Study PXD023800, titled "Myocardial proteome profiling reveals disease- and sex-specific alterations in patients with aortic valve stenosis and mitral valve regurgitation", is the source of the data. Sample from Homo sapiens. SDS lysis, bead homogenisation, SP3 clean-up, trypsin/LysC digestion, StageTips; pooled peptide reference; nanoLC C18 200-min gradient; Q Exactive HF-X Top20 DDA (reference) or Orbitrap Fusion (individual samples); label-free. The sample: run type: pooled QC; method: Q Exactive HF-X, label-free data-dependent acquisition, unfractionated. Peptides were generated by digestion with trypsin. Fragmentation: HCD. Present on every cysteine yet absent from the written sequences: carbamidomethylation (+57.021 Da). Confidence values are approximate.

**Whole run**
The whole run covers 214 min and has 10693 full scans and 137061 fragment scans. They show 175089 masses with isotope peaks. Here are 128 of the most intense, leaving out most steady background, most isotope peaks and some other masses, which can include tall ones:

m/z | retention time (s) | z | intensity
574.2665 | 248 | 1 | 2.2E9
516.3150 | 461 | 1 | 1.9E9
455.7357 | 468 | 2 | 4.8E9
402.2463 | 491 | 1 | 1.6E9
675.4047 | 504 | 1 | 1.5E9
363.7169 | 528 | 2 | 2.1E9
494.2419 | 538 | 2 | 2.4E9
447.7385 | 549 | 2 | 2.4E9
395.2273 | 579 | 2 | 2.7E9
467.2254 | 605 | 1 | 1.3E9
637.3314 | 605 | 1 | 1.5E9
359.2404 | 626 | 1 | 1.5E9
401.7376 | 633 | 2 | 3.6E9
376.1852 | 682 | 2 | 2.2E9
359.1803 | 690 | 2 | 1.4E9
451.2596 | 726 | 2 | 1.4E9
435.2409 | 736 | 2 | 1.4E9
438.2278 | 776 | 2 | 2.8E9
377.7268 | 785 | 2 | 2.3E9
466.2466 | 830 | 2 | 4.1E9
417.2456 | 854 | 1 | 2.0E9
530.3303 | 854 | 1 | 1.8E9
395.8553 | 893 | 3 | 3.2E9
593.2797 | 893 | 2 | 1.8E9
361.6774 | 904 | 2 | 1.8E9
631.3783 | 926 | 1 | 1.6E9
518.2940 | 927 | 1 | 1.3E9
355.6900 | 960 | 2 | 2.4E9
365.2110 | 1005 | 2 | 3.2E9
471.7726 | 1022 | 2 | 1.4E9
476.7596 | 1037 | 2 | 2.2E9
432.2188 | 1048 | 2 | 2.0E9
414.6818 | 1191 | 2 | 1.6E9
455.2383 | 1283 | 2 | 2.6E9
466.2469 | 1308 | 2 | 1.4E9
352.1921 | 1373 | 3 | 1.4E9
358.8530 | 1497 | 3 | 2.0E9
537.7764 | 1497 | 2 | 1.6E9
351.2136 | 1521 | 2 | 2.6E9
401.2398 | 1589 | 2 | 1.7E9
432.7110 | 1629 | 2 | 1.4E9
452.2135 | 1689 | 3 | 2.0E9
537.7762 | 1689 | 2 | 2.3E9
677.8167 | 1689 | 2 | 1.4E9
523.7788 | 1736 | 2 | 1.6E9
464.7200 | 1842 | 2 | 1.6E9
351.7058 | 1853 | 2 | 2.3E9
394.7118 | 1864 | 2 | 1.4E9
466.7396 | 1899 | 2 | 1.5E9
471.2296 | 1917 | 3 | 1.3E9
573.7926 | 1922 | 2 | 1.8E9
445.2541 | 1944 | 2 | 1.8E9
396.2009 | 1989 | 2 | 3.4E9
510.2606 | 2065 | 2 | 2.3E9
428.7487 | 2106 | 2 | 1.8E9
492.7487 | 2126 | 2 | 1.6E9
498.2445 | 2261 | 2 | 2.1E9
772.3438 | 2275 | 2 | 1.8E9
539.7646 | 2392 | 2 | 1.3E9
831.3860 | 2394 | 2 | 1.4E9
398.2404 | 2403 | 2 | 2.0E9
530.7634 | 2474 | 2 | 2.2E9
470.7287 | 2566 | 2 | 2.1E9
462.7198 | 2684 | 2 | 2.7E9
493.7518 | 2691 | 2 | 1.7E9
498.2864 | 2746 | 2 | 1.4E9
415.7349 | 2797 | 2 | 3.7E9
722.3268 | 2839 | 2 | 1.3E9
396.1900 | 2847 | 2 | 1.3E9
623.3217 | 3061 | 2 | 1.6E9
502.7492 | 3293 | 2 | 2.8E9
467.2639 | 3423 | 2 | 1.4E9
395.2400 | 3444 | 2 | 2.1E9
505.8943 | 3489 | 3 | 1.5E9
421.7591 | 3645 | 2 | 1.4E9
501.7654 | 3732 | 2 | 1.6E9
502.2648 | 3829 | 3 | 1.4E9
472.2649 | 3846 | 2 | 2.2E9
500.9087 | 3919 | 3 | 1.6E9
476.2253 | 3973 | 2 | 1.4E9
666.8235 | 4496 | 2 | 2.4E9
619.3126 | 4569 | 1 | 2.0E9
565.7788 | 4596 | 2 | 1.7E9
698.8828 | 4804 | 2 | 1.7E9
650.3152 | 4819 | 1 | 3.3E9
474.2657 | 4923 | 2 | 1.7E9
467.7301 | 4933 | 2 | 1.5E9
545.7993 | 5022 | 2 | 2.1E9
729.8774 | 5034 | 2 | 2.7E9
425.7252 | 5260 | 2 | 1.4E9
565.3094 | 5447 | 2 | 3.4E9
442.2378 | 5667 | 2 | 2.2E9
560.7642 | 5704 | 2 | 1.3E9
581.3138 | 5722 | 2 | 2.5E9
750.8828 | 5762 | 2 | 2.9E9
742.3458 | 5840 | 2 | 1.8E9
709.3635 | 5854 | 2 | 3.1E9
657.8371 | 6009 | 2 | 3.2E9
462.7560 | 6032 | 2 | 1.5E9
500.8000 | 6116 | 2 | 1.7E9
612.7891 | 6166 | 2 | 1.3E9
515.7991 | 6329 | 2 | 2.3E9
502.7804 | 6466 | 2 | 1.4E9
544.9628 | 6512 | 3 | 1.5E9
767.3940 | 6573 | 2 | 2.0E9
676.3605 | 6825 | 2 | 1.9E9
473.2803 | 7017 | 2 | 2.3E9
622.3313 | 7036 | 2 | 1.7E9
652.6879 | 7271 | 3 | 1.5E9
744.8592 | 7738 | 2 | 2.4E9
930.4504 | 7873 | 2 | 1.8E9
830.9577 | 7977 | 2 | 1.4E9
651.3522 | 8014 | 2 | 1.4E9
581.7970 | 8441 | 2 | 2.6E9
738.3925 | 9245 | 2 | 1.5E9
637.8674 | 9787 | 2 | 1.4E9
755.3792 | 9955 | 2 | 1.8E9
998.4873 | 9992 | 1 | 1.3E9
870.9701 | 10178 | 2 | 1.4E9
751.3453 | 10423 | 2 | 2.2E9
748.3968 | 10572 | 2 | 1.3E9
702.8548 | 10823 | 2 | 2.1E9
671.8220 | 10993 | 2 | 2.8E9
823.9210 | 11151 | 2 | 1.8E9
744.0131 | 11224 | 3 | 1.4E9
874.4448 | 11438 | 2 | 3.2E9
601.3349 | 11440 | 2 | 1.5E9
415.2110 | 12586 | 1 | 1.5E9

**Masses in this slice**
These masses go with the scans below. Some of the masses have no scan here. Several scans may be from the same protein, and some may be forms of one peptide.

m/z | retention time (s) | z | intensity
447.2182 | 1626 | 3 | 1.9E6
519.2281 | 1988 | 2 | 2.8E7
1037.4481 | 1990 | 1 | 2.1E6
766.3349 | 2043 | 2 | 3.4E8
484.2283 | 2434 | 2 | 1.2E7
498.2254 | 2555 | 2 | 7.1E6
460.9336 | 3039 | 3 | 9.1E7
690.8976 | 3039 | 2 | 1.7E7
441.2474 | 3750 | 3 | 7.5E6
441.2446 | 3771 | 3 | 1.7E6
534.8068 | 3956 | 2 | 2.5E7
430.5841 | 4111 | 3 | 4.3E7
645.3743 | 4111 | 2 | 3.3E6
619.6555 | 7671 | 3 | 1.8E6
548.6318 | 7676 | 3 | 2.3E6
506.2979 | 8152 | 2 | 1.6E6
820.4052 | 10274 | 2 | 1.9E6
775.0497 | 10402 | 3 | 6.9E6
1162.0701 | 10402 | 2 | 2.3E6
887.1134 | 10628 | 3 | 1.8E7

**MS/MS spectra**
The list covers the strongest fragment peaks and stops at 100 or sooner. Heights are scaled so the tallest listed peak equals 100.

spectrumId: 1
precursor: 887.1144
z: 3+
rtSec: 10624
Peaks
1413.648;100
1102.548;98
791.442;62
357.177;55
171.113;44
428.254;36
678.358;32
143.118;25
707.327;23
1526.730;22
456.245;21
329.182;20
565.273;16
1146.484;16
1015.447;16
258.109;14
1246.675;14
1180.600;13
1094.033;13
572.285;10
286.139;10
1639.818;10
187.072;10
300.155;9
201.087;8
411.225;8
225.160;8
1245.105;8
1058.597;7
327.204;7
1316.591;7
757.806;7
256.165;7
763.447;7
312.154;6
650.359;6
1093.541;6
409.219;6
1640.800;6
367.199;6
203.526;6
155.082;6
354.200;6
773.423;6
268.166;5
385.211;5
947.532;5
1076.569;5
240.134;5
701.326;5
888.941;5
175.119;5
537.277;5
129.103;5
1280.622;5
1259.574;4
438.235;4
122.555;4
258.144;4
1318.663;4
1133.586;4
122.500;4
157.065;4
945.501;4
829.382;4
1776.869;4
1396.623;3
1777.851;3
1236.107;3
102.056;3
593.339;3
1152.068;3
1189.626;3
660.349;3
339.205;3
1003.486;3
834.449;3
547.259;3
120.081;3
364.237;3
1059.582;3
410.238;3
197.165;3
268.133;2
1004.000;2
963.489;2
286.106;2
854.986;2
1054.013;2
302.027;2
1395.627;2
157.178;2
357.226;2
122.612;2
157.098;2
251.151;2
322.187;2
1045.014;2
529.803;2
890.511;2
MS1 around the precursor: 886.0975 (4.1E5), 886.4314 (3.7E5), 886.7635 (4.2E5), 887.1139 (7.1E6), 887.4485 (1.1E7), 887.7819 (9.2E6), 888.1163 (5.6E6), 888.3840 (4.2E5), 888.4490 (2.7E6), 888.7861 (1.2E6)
Ranked matches:
- VAEGVPTTQHLLPGLMEGQEYSFR [99%]
Assignments:
175.119 → y1
322.187 → y2
409.219 → y3
572.285 → y4
701.326 → y5
829.382 → y6
1015.447 → y8
1146.484 → y9
1259.574 → y10
1316.591 → y11
1413.648 → y12
707.327 → y12++
1526.730 → y13
1639.818 → y14
1776.869 → y15
888.941 → y15++
1003.486 → y17++
1054.013 → y18++
1102.548 → y19++
1152.068 → y20++
1180.600 → y21++
1245.105 → y22++
1280.622 → y23++
171.113 → b2
300.155 → b3
357.177 → b4
456.245 → b5
1133.586 → b11
1246.675 → b12
1395.627 → y12-H2O
1396.623 → y12-NH3
1045.014 → y18-H2O++
1093.541 → y19-H2O++
1094.033 → y19-NH3++
1236.107 → y22-H2O++
438.235 → b5-H2O
143.118 → a2
329.182 → a4
428.254 → a5
129.103 → GV-CO internal
155.082 → PG internal
157.098 → GV internal
187.072 → EG internal
201.087 → AE internal
251.151 → HL internal
258.109 → QE internal
268.166 → LPG internal
286.139 → EGV internal
364.237 → HLL internal
565.273 → PTTQH internal
678.358 → PTTQHL internal
102.056 → E immonium
120.081 → F immonium

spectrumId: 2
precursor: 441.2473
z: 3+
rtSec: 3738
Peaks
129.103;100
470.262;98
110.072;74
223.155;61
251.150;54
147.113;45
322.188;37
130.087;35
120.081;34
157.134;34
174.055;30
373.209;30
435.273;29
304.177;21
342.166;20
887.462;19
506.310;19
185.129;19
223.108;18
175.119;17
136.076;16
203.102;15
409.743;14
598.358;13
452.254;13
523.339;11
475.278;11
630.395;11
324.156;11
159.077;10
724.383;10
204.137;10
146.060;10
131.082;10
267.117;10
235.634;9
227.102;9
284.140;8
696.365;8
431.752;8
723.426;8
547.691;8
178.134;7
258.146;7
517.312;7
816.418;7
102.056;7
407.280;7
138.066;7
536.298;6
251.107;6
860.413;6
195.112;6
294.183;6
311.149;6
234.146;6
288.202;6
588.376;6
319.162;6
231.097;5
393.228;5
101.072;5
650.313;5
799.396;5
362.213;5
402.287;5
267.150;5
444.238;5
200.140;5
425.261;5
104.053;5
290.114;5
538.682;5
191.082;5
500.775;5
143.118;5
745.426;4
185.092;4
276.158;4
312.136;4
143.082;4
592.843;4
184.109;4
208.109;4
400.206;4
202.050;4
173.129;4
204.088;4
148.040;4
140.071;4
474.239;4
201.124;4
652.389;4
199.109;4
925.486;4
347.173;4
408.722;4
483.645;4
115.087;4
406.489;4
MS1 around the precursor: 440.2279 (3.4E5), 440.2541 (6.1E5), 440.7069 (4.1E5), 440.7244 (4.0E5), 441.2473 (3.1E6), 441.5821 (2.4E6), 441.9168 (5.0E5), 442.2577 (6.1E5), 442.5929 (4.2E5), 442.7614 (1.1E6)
Ranked matches:
- HIAIAW[+31.9898]KPPEK [90%]
Assignments:
147.113 → y1
276.158 → y2
373.209 → y3
470.262 → y4
235.634 → y4++
598.358 → y5
816.418 → y6
408.722 → y6++
887.462 → y7
444.238 → y7++
500.775 → y8++
536.298 → y9++
592.843 → y10++
251.150 → b2
322.188 → b3
435.273 → b4
506.310 → b5
724.383 → b6
129.103 → y1-H2O
130.087 → y1-NH3
258.146 → y2-H2O
452.254 → y4-H2O
799.396 → y6-NH3
400.206 → y6-NH3++
304.177 → b3-H2O
223.155 → a2
407.280 → a4
157.134 → IA-CO internal
185.129 → IA internal
195.112 → PP internal
199.109 → PE-CO internal
227.102 → PE internal
290.114 → AW[+31.9898] internal
324.156 → PPE internal
347.173 → W[+31.9898]K internal
474.239 → AIAW[+31.9898] internal
102.056 → E immonium
110.072 → H immonium

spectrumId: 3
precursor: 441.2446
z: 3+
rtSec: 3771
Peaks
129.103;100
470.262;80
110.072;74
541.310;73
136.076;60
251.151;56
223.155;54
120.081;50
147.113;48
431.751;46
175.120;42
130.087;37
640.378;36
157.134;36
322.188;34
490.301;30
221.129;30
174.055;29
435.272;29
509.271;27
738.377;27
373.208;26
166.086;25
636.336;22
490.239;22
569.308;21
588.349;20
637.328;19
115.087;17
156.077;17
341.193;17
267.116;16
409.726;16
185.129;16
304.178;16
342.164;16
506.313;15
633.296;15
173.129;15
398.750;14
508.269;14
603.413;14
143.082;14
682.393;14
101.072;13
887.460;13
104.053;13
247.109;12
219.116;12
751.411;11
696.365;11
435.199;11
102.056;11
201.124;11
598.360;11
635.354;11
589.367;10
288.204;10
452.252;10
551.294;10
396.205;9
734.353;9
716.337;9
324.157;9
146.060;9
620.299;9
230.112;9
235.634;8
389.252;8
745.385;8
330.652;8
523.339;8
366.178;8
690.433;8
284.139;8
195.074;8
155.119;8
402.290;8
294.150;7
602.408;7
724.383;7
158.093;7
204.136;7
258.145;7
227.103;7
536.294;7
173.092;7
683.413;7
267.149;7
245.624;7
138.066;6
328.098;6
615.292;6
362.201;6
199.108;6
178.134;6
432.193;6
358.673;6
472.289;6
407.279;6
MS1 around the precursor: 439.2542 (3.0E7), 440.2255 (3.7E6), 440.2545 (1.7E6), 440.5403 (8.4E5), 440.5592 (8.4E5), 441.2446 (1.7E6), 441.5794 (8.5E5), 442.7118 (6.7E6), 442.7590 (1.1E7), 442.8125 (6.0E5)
The same precursor as scan 2. Recurring here: scan 2's b6, y1, y3, y4, y4++, y5, y7 and y9++.
Ranked matches:
- HIAIAW[+31.9898]KPPEK [90%]
Assignments:
147.113 → y1
373.208 → y3
470.262 → y4
235.634 → y4++
598.360 → y5
887.460 → y7
536.294 → y9++
251.151 → b2
322.188 → b3
435.272 → b4
506.313 → b5
724.383 → b6
129.103 → y1-H2O
130.087 → y1-NH3
258.145 → y2-H2O
452.252 → y4-H2O
304.178 → b3-H2O
223.155 → a2
407.279 → a4
324.157 → PPE internal
102.056 → E immonium
110.072 → H immonium

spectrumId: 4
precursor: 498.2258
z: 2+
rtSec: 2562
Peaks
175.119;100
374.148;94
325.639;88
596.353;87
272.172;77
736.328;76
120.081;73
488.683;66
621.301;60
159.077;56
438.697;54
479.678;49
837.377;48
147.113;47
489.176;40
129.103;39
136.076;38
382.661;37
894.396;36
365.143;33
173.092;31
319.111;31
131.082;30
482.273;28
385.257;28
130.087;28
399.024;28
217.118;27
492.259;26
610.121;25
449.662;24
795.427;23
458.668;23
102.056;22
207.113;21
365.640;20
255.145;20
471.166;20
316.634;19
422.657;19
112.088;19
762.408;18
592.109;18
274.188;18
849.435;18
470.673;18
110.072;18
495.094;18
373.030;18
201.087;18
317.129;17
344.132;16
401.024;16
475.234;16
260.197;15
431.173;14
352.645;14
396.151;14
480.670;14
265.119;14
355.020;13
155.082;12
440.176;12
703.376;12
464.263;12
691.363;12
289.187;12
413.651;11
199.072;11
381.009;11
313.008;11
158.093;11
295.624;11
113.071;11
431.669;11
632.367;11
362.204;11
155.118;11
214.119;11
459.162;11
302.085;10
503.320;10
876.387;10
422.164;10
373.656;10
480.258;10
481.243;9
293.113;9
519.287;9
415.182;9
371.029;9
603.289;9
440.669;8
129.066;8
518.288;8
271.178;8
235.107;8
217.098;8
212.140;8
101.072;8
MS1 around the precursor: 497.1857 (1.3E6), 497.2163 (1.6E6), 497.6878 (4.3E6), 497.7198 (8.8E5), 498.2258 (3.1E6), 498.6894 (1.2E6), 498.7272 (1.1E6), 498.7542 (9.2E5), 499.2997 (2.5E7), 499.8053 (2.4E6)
Ranked matches:
- TGTDEW[+31.9898]VR [90%]
Assignments:
175.119 → y1
274.188 → y2
492.259 → y3
621.301 → y4
736.328 → y5
837.377 → y6
894.396 → y7
159.077 → b2
158.093 → y1-NH3
475.234 → y3-NH3
603.289 → y4-H2O
876.387 → y7-H2O
438.697 → y7-H2O++
131.082 → a2
102.056 → E immonium
112.088 → R-NH3 immonium

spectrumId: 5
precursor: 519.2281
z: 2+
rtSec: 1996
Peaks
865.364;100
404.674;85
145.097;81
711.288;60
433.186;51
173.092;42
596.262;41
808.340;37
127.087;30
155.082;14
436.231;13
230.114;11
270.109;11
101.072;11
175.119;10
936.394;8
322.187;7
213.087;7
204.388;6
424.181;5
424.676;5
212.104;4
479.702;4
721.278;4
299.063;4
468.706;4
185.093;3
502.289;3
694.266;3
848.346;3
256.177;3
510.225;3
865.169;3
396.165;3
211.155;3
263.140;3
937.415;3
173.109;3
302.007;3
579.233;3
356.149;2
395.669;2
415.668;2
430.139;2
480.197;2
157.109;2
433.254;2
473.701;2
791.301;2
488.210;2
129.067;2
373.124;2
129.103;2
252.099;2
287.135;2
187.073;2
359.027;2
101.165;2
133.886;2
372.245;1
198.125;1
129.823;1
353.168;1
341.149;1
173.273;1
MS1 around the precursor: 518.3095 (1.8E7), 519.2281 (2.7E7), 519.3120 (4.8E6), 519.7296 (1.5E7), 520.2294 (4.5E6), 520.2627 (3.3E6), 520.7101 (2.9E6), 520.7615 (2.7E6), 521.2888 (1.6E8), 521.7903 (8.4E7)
Ranked matches:
- TAGPDCNFR [99%]
Assignments:
175.119 → y1
322.187 → y2
436.231 → y3
596.262 → y4
711.288 → y5
356.149 → y5++
808.340 → y6
404.674 → y6++
865.364 → y7
433.186 → y7++
936.394 → y8
468.706 → y8++
173.092 → b2
230.114 → b3
157.109 → y1-H2O
579.233 → y4-NH3
694.266 → y5-NH3
395.669 → y6-H2O++
396.165 → y6-NH3++
424.676 → y7-NH3++
155.082 → b2-H2O
212.104 → b3-H2O
424.181 → b5-H2O
145.097 → a2
510.225 → prec-H2O++
101.072 → AG-CO internal
129.067 → AG internal
185.093 → PD-CO internal
213.087 → PD internal
270.109 → GPD internal
430.139 → GPDC internal

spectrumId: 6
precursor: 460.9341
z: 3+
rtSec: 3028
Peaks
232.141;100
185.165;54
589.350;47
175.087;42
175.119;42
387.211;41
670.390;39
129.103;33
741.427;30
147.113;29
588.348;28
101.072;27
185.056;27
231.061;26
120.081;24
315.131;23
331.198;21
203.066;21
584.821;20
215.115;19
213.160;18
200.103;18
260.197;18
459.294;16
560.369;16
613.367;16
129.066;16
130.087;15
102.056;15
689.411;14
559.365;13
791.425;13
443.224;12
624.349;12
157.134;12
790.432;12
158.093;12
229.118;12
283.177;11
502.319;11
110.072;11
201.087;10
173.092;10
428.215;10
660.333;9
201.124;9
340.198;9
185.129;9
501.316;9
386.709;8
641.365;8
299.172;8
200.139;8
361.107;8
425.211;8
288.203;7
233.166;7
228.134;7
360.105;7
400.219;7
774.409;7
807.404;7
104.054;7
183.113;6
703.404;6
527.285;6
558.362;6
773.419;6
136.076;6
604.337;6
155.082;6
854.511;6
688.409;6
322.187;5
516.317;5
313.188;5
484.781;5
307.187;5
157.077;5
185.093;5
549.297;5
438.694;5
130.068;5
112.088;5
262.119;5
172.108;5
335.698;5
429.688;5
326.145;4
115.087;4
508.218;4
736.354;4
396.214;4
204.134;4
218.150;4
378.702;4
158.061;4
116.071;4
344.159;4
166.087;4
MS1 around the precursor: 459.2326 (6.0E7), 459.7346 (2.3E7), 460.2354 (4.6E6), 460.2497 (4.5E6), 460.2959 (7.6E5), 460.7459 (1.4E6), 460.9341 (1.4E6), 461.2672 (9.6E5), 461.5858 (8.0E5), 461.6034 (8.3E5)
Ranked matches:
- VLAENLAGPGKPSK [99%]
Assignments:
147.113 → y1
331.198 → y3
459.294 → y4
516.317 → y5
613.367 → y6
307.187 → y6++
670.390 → y7
335.698 → y7++
741.427 → y8
854.511 → y9
484.781 → y10++
549.297 → y11++
584.821 → y12++
641.365 → y13++
213.160 → b2
527.285 → b5
129.103 → y1-H2O
130.087 → y1-NH3
313.188 → y3-H2O
185.165 → a2
283.177 → PGK internal
299.172 → NLA internal
315.131 → AEN internal
340.198 → GPGK internal
428.215 → LAEN internal
102.056 → E immonium

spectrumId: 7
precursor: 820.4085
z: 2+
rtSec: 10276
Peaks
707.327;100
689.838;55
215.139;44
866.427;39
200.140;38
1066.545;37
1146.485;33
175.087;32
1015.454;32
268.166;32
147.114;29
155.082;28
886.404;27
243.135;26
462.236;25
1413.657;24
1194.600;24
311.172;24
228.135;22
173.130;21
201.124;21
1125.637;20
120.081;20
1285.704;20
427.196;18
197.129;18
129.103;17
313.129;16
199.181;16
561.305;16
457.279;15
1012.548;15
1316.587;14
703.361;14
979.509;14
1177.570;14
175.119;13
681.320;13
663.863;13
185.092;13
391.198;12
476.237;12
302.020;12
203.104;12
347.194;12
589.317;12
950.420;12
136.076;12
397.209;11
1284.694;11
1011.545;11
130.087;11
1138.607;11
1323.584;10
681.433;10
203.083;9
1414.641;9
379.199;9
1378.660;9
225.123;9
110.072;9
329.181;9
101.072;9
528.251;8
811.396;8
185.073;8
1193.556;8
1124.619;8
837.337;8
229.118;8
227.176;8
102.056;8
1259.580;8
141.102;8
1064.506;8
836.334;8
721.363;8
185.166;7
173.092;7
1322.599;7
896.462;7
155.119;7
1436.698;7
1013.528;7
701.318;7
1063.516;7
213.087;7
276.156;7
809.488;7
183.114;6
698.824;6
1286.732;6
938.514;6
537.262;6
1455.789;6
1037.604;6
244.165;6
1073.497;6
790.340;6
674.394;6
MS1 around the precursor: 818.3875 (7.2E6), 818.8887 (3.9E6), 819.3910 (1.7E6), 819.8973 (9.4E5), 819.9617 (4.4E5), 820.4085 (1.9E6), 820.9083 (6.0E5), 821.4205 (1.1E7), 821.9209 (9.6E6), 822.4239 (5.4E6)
Against scan 1, the neutral mass is about 1019.52 Da lighter. Recurring here: that scan's y1, y5, y8, y9, y10, y11, y12 and y12++.
Ranked matches:
- LLPGLMEGQEYSFR [99%]
Assignments:
175.119 → y1
701.318 → y5
886.404 → y7
1015.454 → y8
1146.485 → y9
1259.580 → y10
1316.587 → y11
1413.657 → y12
707.327 → y12++
227.176 → b2
698.824 → y12-NH3++
199.181 → a2
811.396 → prec-H2O++
268.166 → LPG internal
528.251 → PGLME internal
101.072 → Q immonium
102.056 → E immonium
120.081 → F immonium
136.076 → Y immonium

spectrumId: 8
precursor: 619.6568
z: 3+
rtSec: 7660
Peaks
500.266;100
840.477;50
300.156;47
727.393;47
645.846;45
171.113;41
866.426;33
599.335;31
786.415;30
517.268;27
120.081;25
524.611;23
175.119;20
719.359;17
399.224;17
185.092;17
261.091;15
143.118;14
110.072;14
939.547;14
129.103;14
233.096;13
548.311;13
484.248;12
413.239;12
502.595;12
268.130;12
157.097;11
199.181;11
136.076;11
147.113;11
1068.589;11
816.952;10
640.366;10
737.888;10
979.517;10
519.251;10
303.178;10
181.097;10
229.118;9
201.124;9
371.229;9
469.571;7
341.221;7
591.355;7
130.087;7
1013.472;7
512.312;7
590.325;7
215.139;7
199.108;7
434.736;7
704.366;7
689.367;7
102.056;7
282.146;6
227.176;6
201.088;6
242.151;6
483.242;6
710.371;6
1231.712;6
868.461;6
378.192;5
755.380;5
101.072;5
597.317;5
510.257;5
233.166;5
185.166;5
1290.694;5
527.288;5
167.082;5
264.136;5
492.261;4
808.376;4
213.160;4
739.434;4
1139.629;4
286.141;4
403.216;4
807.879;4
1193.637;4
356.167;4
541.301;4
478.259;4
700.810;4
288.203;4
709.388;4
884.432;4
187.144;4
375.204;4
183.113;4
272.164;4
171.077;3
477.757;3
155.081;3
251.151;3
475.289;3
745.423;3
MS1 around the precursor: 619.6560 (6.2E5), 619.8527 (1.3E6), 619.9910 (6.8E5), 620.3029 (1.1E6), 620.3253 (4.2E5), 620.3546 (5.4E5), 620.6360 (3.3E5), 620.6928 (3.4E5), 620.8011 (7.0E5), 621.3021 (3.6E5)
Ranked matches:
- PTSPPSPPLDLHVTDAGR [99%]
Assignments:
175.119 → y1
303.178 → y3
519.251 → y5
755.380 → y7
378.192 → y7++
868.461 → y8
434.736 → y8++
1193.637 → y11
597.317 → y11++
1290.694 → y12
645.846 → y12++
689.367 → y13++
737.888 → y14++
786.415 → y15++
524.611 → y15+++
199.108 → b2
286.141 → b3
483.242 → y9-H2O++
181.097 → b2-H2O
268.130 → b3-H2O
171.113 → a2
264.136 → SPP-H2O internal
282.146 → SPP internal
110.072 → H immonium

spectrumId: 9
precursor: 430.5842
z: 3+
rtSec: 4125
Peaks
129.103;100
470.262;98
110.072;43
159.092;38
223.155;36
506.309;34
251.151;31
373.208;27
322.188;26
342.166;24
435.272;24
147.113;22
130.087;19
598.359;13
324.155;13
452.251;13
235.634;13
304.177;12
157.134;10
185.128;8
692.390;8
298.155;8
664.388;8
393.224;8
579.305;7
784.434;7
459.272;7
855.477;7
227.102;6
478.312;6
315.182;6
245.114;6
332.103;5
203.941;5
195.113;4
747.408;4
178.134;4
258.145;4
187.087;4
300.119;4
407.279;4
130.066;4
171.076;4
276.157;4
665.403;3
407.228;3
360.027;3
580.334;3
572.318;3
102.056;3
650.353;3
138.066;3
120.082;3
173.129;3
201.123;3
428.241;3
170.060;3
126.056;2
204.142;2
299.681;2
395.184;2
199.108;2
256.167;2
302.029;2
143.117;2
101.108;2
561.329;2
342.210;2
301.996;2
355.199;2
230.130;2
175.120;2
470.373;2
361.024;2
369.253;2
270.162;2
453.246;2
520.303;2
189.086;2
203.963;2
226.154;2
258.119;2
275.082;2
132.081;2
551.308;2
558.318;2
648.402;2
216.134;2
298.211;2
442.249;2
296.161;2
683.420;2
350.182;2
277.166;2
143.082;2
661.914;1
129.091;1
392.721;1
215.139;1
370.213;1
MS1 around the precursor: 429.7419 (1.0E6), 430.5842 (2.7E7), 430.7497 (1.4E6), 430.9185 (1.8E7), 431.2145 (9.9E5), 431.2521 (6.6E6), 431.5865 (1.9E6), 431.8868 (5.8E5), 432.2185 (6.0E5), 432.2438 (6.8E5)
Relative to scan 3, this peptide measures about 31.98 Da lighter. The peaks in common include scan 3's b3, b4, b5, y1, y3, y4, y4++ and y5. Moved by the same mass, divided by the ion's charge: that scan's b6 to 692.390, y7 to 855.477, y9++ to 520.303.
Ranked matches:
- HIAIAWKPPEK [99%]
Assignments:
147.113 → y1
276.157 → y2
373.208 → y3
470.262 → y4
235.634 → y4++
598.359 → y5
299.681 → y5++
784.434 → y6
392.721 → y6++
855.477 → y7
428.241 → y7++
520.303 → y9++
251.151 → b2
322.188 → b3
435.272 → b4
506.309 → b5
692.390 → b6
459.272 → b8++
572.318 → b10++
129.103 → y1-H2O
130.087 → y1-NH3
258.145 → y2-H2O
130.066 → y2-NH3++
355.199 → y3-H2O
452.251 → y4-H2O
304.177 → b3-H2O
223.155 → a2
407.279 → a4
478.312 → a5
157.134 → IA-CO internal
185.128 → IA internal
195.113 → PP internal
199.108 → PE-CO internal
226.154 → KP internal
227.102 → PE internal
256.167 → AIA internal
298.211 → IAI internal
315.182 → WK internal
324.155 → PPE internal
369.253 → IAIA internal
442.249 → AIAW internal
101.108 → K immonium
102.056 → E immonium
110.072 → H immonium
159.092 → W immonium

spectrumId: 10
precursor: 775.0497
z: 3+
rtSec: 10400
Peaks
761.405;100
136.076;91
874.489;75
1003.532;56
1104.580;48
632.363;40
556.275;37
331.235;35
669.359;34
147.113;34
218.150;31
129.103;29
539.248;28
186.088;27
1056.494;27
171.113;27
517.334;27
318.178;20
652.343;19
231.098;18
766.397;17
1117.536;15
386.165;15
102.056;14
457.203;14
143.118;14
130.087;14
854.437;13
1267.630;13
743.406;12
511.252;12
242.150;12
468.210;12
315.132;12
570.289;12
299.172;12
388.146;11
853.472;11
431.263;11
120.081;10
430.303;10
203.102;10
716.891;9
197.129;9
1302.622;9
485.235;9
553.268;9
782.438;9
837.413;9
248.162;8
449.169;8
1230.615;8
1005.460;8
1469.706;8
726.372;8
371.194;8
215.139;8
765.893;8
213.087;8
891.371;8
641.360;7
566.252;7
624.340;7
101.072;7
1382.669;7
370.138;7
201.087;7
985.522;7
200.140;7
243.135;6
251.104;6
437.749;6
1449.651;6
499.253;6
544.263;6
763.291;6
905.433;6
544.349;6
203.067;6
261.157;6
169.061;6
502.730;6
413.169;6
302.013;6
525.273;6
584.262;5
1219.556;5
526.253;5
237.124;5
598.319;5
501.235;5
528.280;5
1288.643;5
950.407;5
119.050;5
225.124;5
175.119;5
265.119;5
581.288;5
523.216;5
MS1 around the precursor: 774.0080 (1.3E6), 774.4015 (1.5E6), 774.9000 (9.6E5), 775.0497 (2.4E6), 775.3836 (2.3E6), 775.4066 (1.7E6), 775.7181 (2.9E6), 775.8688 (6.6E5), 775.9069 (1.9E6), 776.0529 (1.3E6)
Ranked matches:
- VAAENAIGQSDYTEIEDSVLAK [99%]
Assignments:
147.113 → y1
218.150 → y2
331.235 → y3
430.303 → y4
517.334 → y5
632.363 → y6
761.405 → y7
874.489 → y8
437.749 → y8++
1003.532 → y9
1104.580 → y10
1382.669 → y12
1469.706 → y13
171.113 → b2
242.150 → b3
371.194 → b4
485.235 → b5
556.275 → b6
669.359 → b7
726.372 → b8
854.437 → b9
1056.494 → b11
1219.556 → b12
1449.651 → b14
129.103 → y1-H2O
130.087 → y1-NH3
200.140 → y2-H2O
985.522 → y9-H2O
468.210 → b5-NH3
539.248 → b6-NH3
837.413 → b9-NH3
143.118 → a2
528.280 → a6
641.360 → a7
186.088 → NA internal
201.087 → AE internal
203.067 → SD internal
203.102 → TE-CO internal
213.087 → TE-H2O internal
215.139 → EI-CO internal
225.124 → EI-H2O internal
231.098 → TE internal
237.124 → YT-CO internal
243.135 → EI internal
265.119 → YT internal
299.172 → NAI internal
315.132 → AEN internal
386.165 → AAEN internal
388.146 → GQSD internal
101.072 → Q immonium
102.056 → E immonium
136.076 → Y immonium

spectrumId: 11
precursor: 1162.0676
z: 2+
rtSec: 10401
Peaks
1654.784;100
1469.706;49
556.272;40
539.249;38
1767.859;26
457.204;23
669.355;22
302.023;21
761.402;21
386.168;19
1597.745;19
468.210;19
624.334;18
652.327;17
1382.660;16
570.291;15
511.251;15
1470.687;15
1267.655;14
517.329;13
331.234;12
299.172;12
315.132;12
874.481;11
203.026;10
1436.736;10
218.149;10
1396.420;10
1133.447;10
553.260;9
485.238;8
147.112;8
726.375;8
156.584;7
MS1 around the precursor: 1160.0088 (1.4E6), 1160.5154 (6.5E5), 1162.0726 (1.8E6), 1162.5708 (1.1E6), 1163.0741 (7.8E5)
The same neutral mass as scan 10, in a different charge state and at about the same time. The peaks in common include scan 10's y1, y2, y3, y5, y7, y8, y12 and y13.
Ranked matches:
- VAAENAIGQSDYTEIEDSVLAK [99%]
Assignments:
147.112 → y1
218.149 → y2
331.234 → y3
517.329 → y5
761.402 → y7
874.481 → y8
1267.655 → y11
1382.660 → y12
1469.706 → y13
1597.745 → y14
1654.784 → y15
1767.859 → y16
485.238 → b5
556.272 → b6
669.355 → b7
726.375 → b8
468.210 → b5-NH3
539.249 → b6-NH3
652.327 → b7-NH3
299.172 → NAI internal
315.132 → AEN internal
386.168 → AAEN internal

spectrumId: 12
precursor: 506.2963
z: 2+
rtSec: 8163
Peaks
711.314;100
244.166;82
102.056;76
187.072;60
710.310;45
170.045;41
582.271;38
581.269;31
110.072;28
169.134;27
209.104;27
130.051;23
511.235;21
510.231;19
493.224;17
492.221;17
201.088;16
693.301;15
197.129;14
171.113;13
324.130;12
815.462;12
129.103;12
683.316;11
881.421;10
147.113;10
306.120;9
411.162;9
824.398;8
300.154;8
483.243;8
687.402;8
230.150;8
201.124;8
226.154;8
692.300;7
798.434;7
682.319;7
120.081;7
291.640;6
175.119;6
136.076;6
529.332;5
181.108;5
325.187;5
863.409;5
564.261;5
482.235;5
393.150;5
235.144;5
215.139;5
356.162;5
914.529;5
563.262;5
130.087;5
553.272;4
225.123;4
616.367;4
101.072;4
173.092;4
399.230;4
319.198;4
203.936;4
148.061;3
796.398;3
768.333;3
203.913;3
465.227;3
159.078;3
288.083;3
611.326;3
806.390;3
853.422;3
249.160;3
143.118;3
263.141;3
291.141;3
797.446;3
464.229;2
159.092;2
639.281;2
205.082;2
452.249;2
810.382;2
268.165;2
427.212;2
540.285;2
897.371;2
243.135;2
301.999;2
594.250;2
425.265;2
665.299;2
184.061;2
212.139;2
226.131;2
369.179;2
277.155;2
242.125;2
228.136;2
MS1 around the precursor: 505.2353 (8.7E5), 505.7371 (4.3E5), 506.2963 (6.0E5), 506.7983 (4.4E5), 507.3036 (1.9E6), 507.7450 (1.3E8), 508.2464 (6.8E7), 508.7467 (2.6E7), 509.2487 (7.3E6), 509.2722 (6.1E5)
Ranked matches:
- PVQASPITAK [90%]
Assignments:
147.113 → y1
319.198 → y3
529.332 → y5
616.367 → y6
687.402 → y7
815.462 → y8
914.529 → y9
197.129 → b2
325.187 → b3
129.103 → y1-H2O
130.087 → y1-NH3
201.124 → y2-NH3
797.446 → y8-H2O
798.434 → y8-NH3
399.230 → y8-H2O++
169.134 → a2
101.072 → Q immonium

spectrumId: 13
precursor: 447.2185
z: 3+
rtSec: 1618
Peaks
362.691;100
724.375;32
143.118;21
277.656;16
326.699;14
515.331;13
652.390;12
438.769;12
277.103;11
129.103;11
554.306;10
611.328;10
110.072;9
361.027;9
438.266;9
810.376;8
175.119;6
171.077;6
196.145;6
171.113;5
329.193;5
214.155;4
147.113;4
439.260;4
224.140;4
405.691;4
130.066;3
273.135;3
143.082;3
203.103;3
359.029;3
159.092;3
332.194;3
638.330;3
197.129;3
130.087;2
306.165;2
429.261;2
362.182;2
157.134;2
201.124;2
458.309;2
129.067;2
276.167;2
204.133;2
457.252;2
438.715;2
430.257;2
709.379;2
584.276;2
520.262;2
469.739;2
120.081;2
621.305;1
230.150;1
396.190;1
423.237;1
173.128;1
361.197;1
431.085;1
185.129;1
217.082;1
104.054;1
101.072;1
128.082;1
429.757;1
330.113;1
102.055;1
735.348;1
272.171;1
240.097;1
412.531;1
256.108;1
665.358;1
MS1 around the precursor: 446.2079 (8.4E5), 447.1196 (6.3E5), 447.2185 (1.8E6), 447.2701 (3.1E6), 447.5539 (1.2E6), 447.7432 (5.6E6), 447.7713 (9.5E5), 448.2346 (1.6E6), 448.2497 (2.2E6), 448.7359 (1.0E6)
Ranked matches:
- NWTKPEHDGGAK [90%]
Assignments:
147.113 → y1
332.194 → y4
584.276 → y6
810.376 → y8
405.691 → y8++
469.739 → y9++
520.262 → y10++
129.103 → y1-H2O
130.087 → y1-NH3
201.124 → y2-NH3
273.135 → a2
102.055 → E immonium
110.072 → H immonium
159.092 → W immonium

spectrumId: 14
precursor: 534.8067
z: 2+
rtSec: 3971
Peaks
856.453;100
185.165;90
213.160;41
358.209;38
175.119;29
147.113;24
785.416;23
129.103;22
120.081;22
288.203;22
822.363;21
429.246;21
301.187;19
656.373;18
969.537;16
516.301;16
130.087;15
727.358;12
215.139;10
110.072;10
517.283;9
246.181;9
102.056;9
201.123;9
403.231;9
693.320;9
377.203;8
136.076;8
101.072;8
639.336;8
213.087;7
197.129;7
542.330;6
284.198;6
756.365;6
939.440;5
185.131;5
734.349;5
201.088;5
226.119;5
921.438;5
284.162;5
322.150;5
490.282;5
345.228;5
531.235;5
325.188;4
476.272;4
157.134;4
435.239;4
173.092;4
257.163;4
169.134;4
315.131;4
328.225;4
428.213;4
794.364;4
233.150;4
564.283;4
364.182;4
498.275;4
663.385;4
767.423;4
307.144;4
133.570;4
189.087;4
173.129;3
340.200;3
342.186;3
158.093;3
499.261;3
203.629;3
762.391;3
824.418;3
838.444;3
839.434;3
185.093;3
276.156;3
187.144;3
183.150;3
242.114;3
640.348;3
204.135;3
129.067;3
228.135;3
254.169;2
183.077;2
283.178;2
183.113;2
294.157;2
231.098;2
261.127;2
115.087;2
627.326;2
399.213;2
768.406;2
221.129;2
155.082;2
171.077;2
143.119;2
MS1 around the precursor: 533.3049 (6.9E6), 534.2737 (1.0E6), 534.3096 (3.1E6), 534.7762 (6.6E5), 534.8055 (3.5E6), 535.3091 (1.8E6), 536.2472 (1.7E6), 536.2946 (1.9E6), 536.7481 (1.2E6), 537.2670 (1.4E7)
Relative to scan 6, this peptide measures about 312.18 Da lighter. Shared peaks include scan 6's b2 and y1. Shifted by that mass: scan 6's y5 to 204.135 (y2 here), y6 to 301.187 (y3 here), y7 to 358.209 (y4 here), y8 to 429.246 (y5 here), y9 to 542.330 (y6 here).
Ranked matches:
- VLAENLAGPGK [99%]
Assignments:
147.113 → y1
204.135 → y2
301.187 → y3
358.209 → y4
429.246 → y5
542.330 → y6
656.373 → y7
785.416 → y8
856.453 → y9
969.537 → y10
213.160 → b2
284.198 → b3
129.103 → y1-H2O
130.087 → y1-NH3
283.178 → y3-H2O
284.162 → y3-NH3
340.200 → y4-H2O
838.444 → y9-H2O
839.434 → y9-NH3
185.165 → a2
101.072 → AG-CO internal
129.067 → AG internal
155.082 → GP internal
173.092 → AE-CO internal
183.077 → AE-H2O internal
201.088 → AE internal
226.119 → AGP internal
228.135 → NL internal
315.131 → AEN internal
428.213 → LAEN internal
102.056 → E immonium

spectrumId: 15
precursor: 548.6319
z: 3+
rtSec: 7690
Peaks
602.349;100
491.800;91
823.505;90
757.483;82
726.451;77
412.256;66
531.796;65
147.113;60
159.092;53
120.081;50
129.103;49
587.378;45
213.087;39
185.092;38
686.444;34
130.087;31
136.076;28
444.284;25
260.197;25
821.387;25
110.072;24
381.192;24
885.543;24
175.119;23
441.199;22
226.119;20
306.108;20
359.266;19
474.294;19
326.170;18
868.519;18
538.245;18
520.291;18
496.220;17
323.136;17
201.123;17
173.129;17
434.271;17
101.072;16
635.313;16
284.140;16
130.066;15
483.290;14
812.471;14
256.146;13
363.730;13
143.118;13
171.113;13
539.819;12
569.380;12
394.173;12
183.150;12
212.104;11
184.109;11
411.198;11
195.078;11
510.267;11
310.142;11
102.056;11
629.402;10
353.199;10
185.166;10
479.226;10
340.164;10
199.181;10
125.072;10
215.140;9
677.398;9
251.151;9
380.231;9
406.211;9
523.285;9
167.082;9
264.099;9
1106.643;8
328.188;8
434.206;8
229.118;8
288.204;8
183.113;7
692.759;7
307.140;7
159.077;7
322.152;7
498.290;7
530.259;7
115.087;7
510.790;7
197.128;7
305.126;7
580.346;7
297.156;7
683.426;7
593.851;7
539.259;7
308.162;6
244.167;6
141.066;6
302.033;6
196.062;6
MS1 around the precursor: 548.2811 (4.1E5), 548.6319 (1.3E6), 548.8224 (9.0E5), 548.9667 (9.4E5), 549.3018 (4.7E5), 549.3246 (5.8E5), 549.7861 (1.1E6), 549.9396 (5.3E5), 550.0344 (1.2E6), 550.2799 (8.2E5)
Ranked matches:
- DPIDPPWPPGKPTVK [99%]
Assignments:
147.113 → y1
444.284 → y4
629.402 → y6
726.451 → y7
363.730 → y7++
823.505 → y8
412.256 → y8++
1106.643 → y10
602.349 → y11++
213.087 → b2
326.170 → b3
441.199 → b4
538.245 → b5
635.313 → b6
821.387 → b7
129.103 → y1-H2O
130.087 → y1-NH3
195.078 → b2-H2O
308.162 → b3-H2O
185.092 → a2
310.142 → DPP internal
380.231 → PPGK internal
381.192 → PPW internal
496.220 → DPPW internal
580.346 → PGKPTV internal
159.092 → W immonium
Likely also present: NPQAVLDVLK, charge 2, m/z 548.82; its peaks: b2 212.104, y2 260.197, b3 340.164, y3 359.266, b4 411.198, y4 474.294, b5 510.267, y5 587.378, y6 686.444, y7 757.483, y8 885.543

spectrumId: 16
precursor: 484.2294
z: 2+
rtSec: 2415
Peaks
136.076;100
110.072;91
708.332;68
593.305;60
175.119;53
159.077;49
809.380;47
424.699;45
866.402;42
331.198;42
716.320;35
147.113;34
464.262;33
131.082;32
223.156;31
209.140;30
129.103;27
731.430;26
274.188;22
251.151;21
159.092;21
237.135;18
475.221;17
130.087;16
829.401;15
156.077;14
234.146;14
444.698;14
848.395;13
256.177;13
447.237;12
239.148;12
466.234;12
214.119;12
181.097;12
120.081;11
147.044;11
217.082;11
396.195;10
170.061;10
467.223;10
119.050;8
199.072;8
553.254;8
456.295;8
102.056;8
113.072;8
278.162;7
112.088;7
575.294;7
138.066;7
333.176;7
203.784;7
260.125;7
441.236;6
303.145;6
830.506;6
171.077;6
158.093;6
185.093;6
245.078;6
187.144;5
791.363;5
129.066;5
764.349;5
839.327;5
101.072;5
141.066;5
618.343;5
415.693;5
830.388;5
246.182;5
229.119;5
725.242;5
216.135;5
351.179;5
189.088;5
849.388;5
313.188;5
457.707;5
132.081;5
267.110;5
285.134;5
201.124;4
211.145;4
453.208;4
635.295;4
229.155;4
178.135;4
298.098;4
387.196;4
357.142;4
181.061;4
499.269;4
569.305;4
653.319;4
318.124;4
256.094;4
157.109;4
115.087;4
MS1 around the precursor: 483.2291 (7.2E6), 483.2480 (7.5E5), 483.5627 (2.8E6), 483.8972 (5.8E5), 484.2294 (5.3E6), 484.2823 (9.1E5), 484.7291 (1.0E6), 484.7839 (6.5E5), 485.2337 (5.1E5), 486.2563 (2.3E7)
Relative to scan 4, the neutral mass is about 27.99 Da lighter. Shared peaks include that scan's b2, y1 and y2. Moved by the same mass: that scan's y3 to 464.262, y4 to 593.305, y5 to 708.332, y6 to 809.380, y7 to 866.402.
Ranked matches:
- TGTDEW[+3.9949]VR [90%]
Assignments:
175.119 → y1
274.188 → y2
464.262 → y3
593.305 → y4
708.332 → y5
809.380 → y6
866.402 → y7
159.077 → b2
260.125 → b3
157.109 → y1-H2O
158.093 → y1-NH3
256.177 → y2-H2O
447.237 → y3-NH3
575.294 → y4-H2O
791.363 → y6-H2O
848.395 → y7-H2O
424.699 → y7-H2O++
141.066 → b2-H2O
357.142 → b4-H2O
131.082 → a2
475.221 → prec-H2O++
102.056 → E immonium
112.088 → R-NH3 immonium
159.092 → W immonium

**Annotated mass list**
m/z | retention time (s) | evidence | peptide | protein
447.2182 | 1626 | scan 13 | NWTKPEHDGGAK | TTN
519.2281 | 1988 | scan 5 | TAGPDCNFR | TTN
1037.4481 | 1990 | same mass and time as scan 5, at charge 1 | TAGPDCNFR | TTN
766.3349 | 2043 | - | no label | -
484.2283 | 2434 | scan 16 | TGTDEW[+3.9949]VR | TTN
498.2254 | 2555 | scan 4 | TGTDEW[+31.9898]VR | TTN
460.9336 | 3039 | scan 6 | VLAENLAGPGKPSK | TTN
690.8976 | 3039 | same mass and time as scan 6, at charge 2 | VLAENLAGPGKPSK | TTN
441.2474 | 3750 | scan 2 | HIAIAW[+31.9898]KPPEK | TTN
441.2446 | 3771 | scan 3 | HIAIAW[+31.9898]KPPEK | TTN
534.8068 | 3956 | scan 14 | VLAENLAGPGK | TTN
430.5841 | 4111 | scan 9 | HIAIAWKPPEK | TTN
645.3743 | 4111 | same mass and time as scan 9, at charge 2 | HIAIAWKPPEK | TTN
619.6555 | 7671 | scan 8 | PTSPPSPPLDLHVTDAGR | TTN
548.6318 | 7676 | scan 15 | DPIDPPWPPGKPTVK | TTN
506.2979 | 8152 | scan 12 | PVQASPITAK | TTN
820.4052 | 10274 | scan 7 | LLPGLMEGQEYSFR | TTN
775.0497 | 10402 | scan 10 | VAAENAIGQSDYTEIEDSVLAK | TTN
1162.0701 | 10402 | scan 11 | VAAENAIGQSDYTEIEDSVLAK | TTN
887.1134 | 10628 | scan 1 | VAEGVPTTQHLLPGLMEGQEYSFR | TTN

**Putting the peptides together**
- Scans 1, 2, 3, 4, 5, 6, 7, 8, 9, 10, 11, 12, 13, 14, 15 and 16: 12 peptides of Titin (TTN, Q8WZ42). These scans cover residues 14795-14804, 14884-14897, 14906-14920, 14930-14941, 14952-14983, 15084-15105, 15163-15171, 15208-15225 and 15227-15237 of its 34350 residues.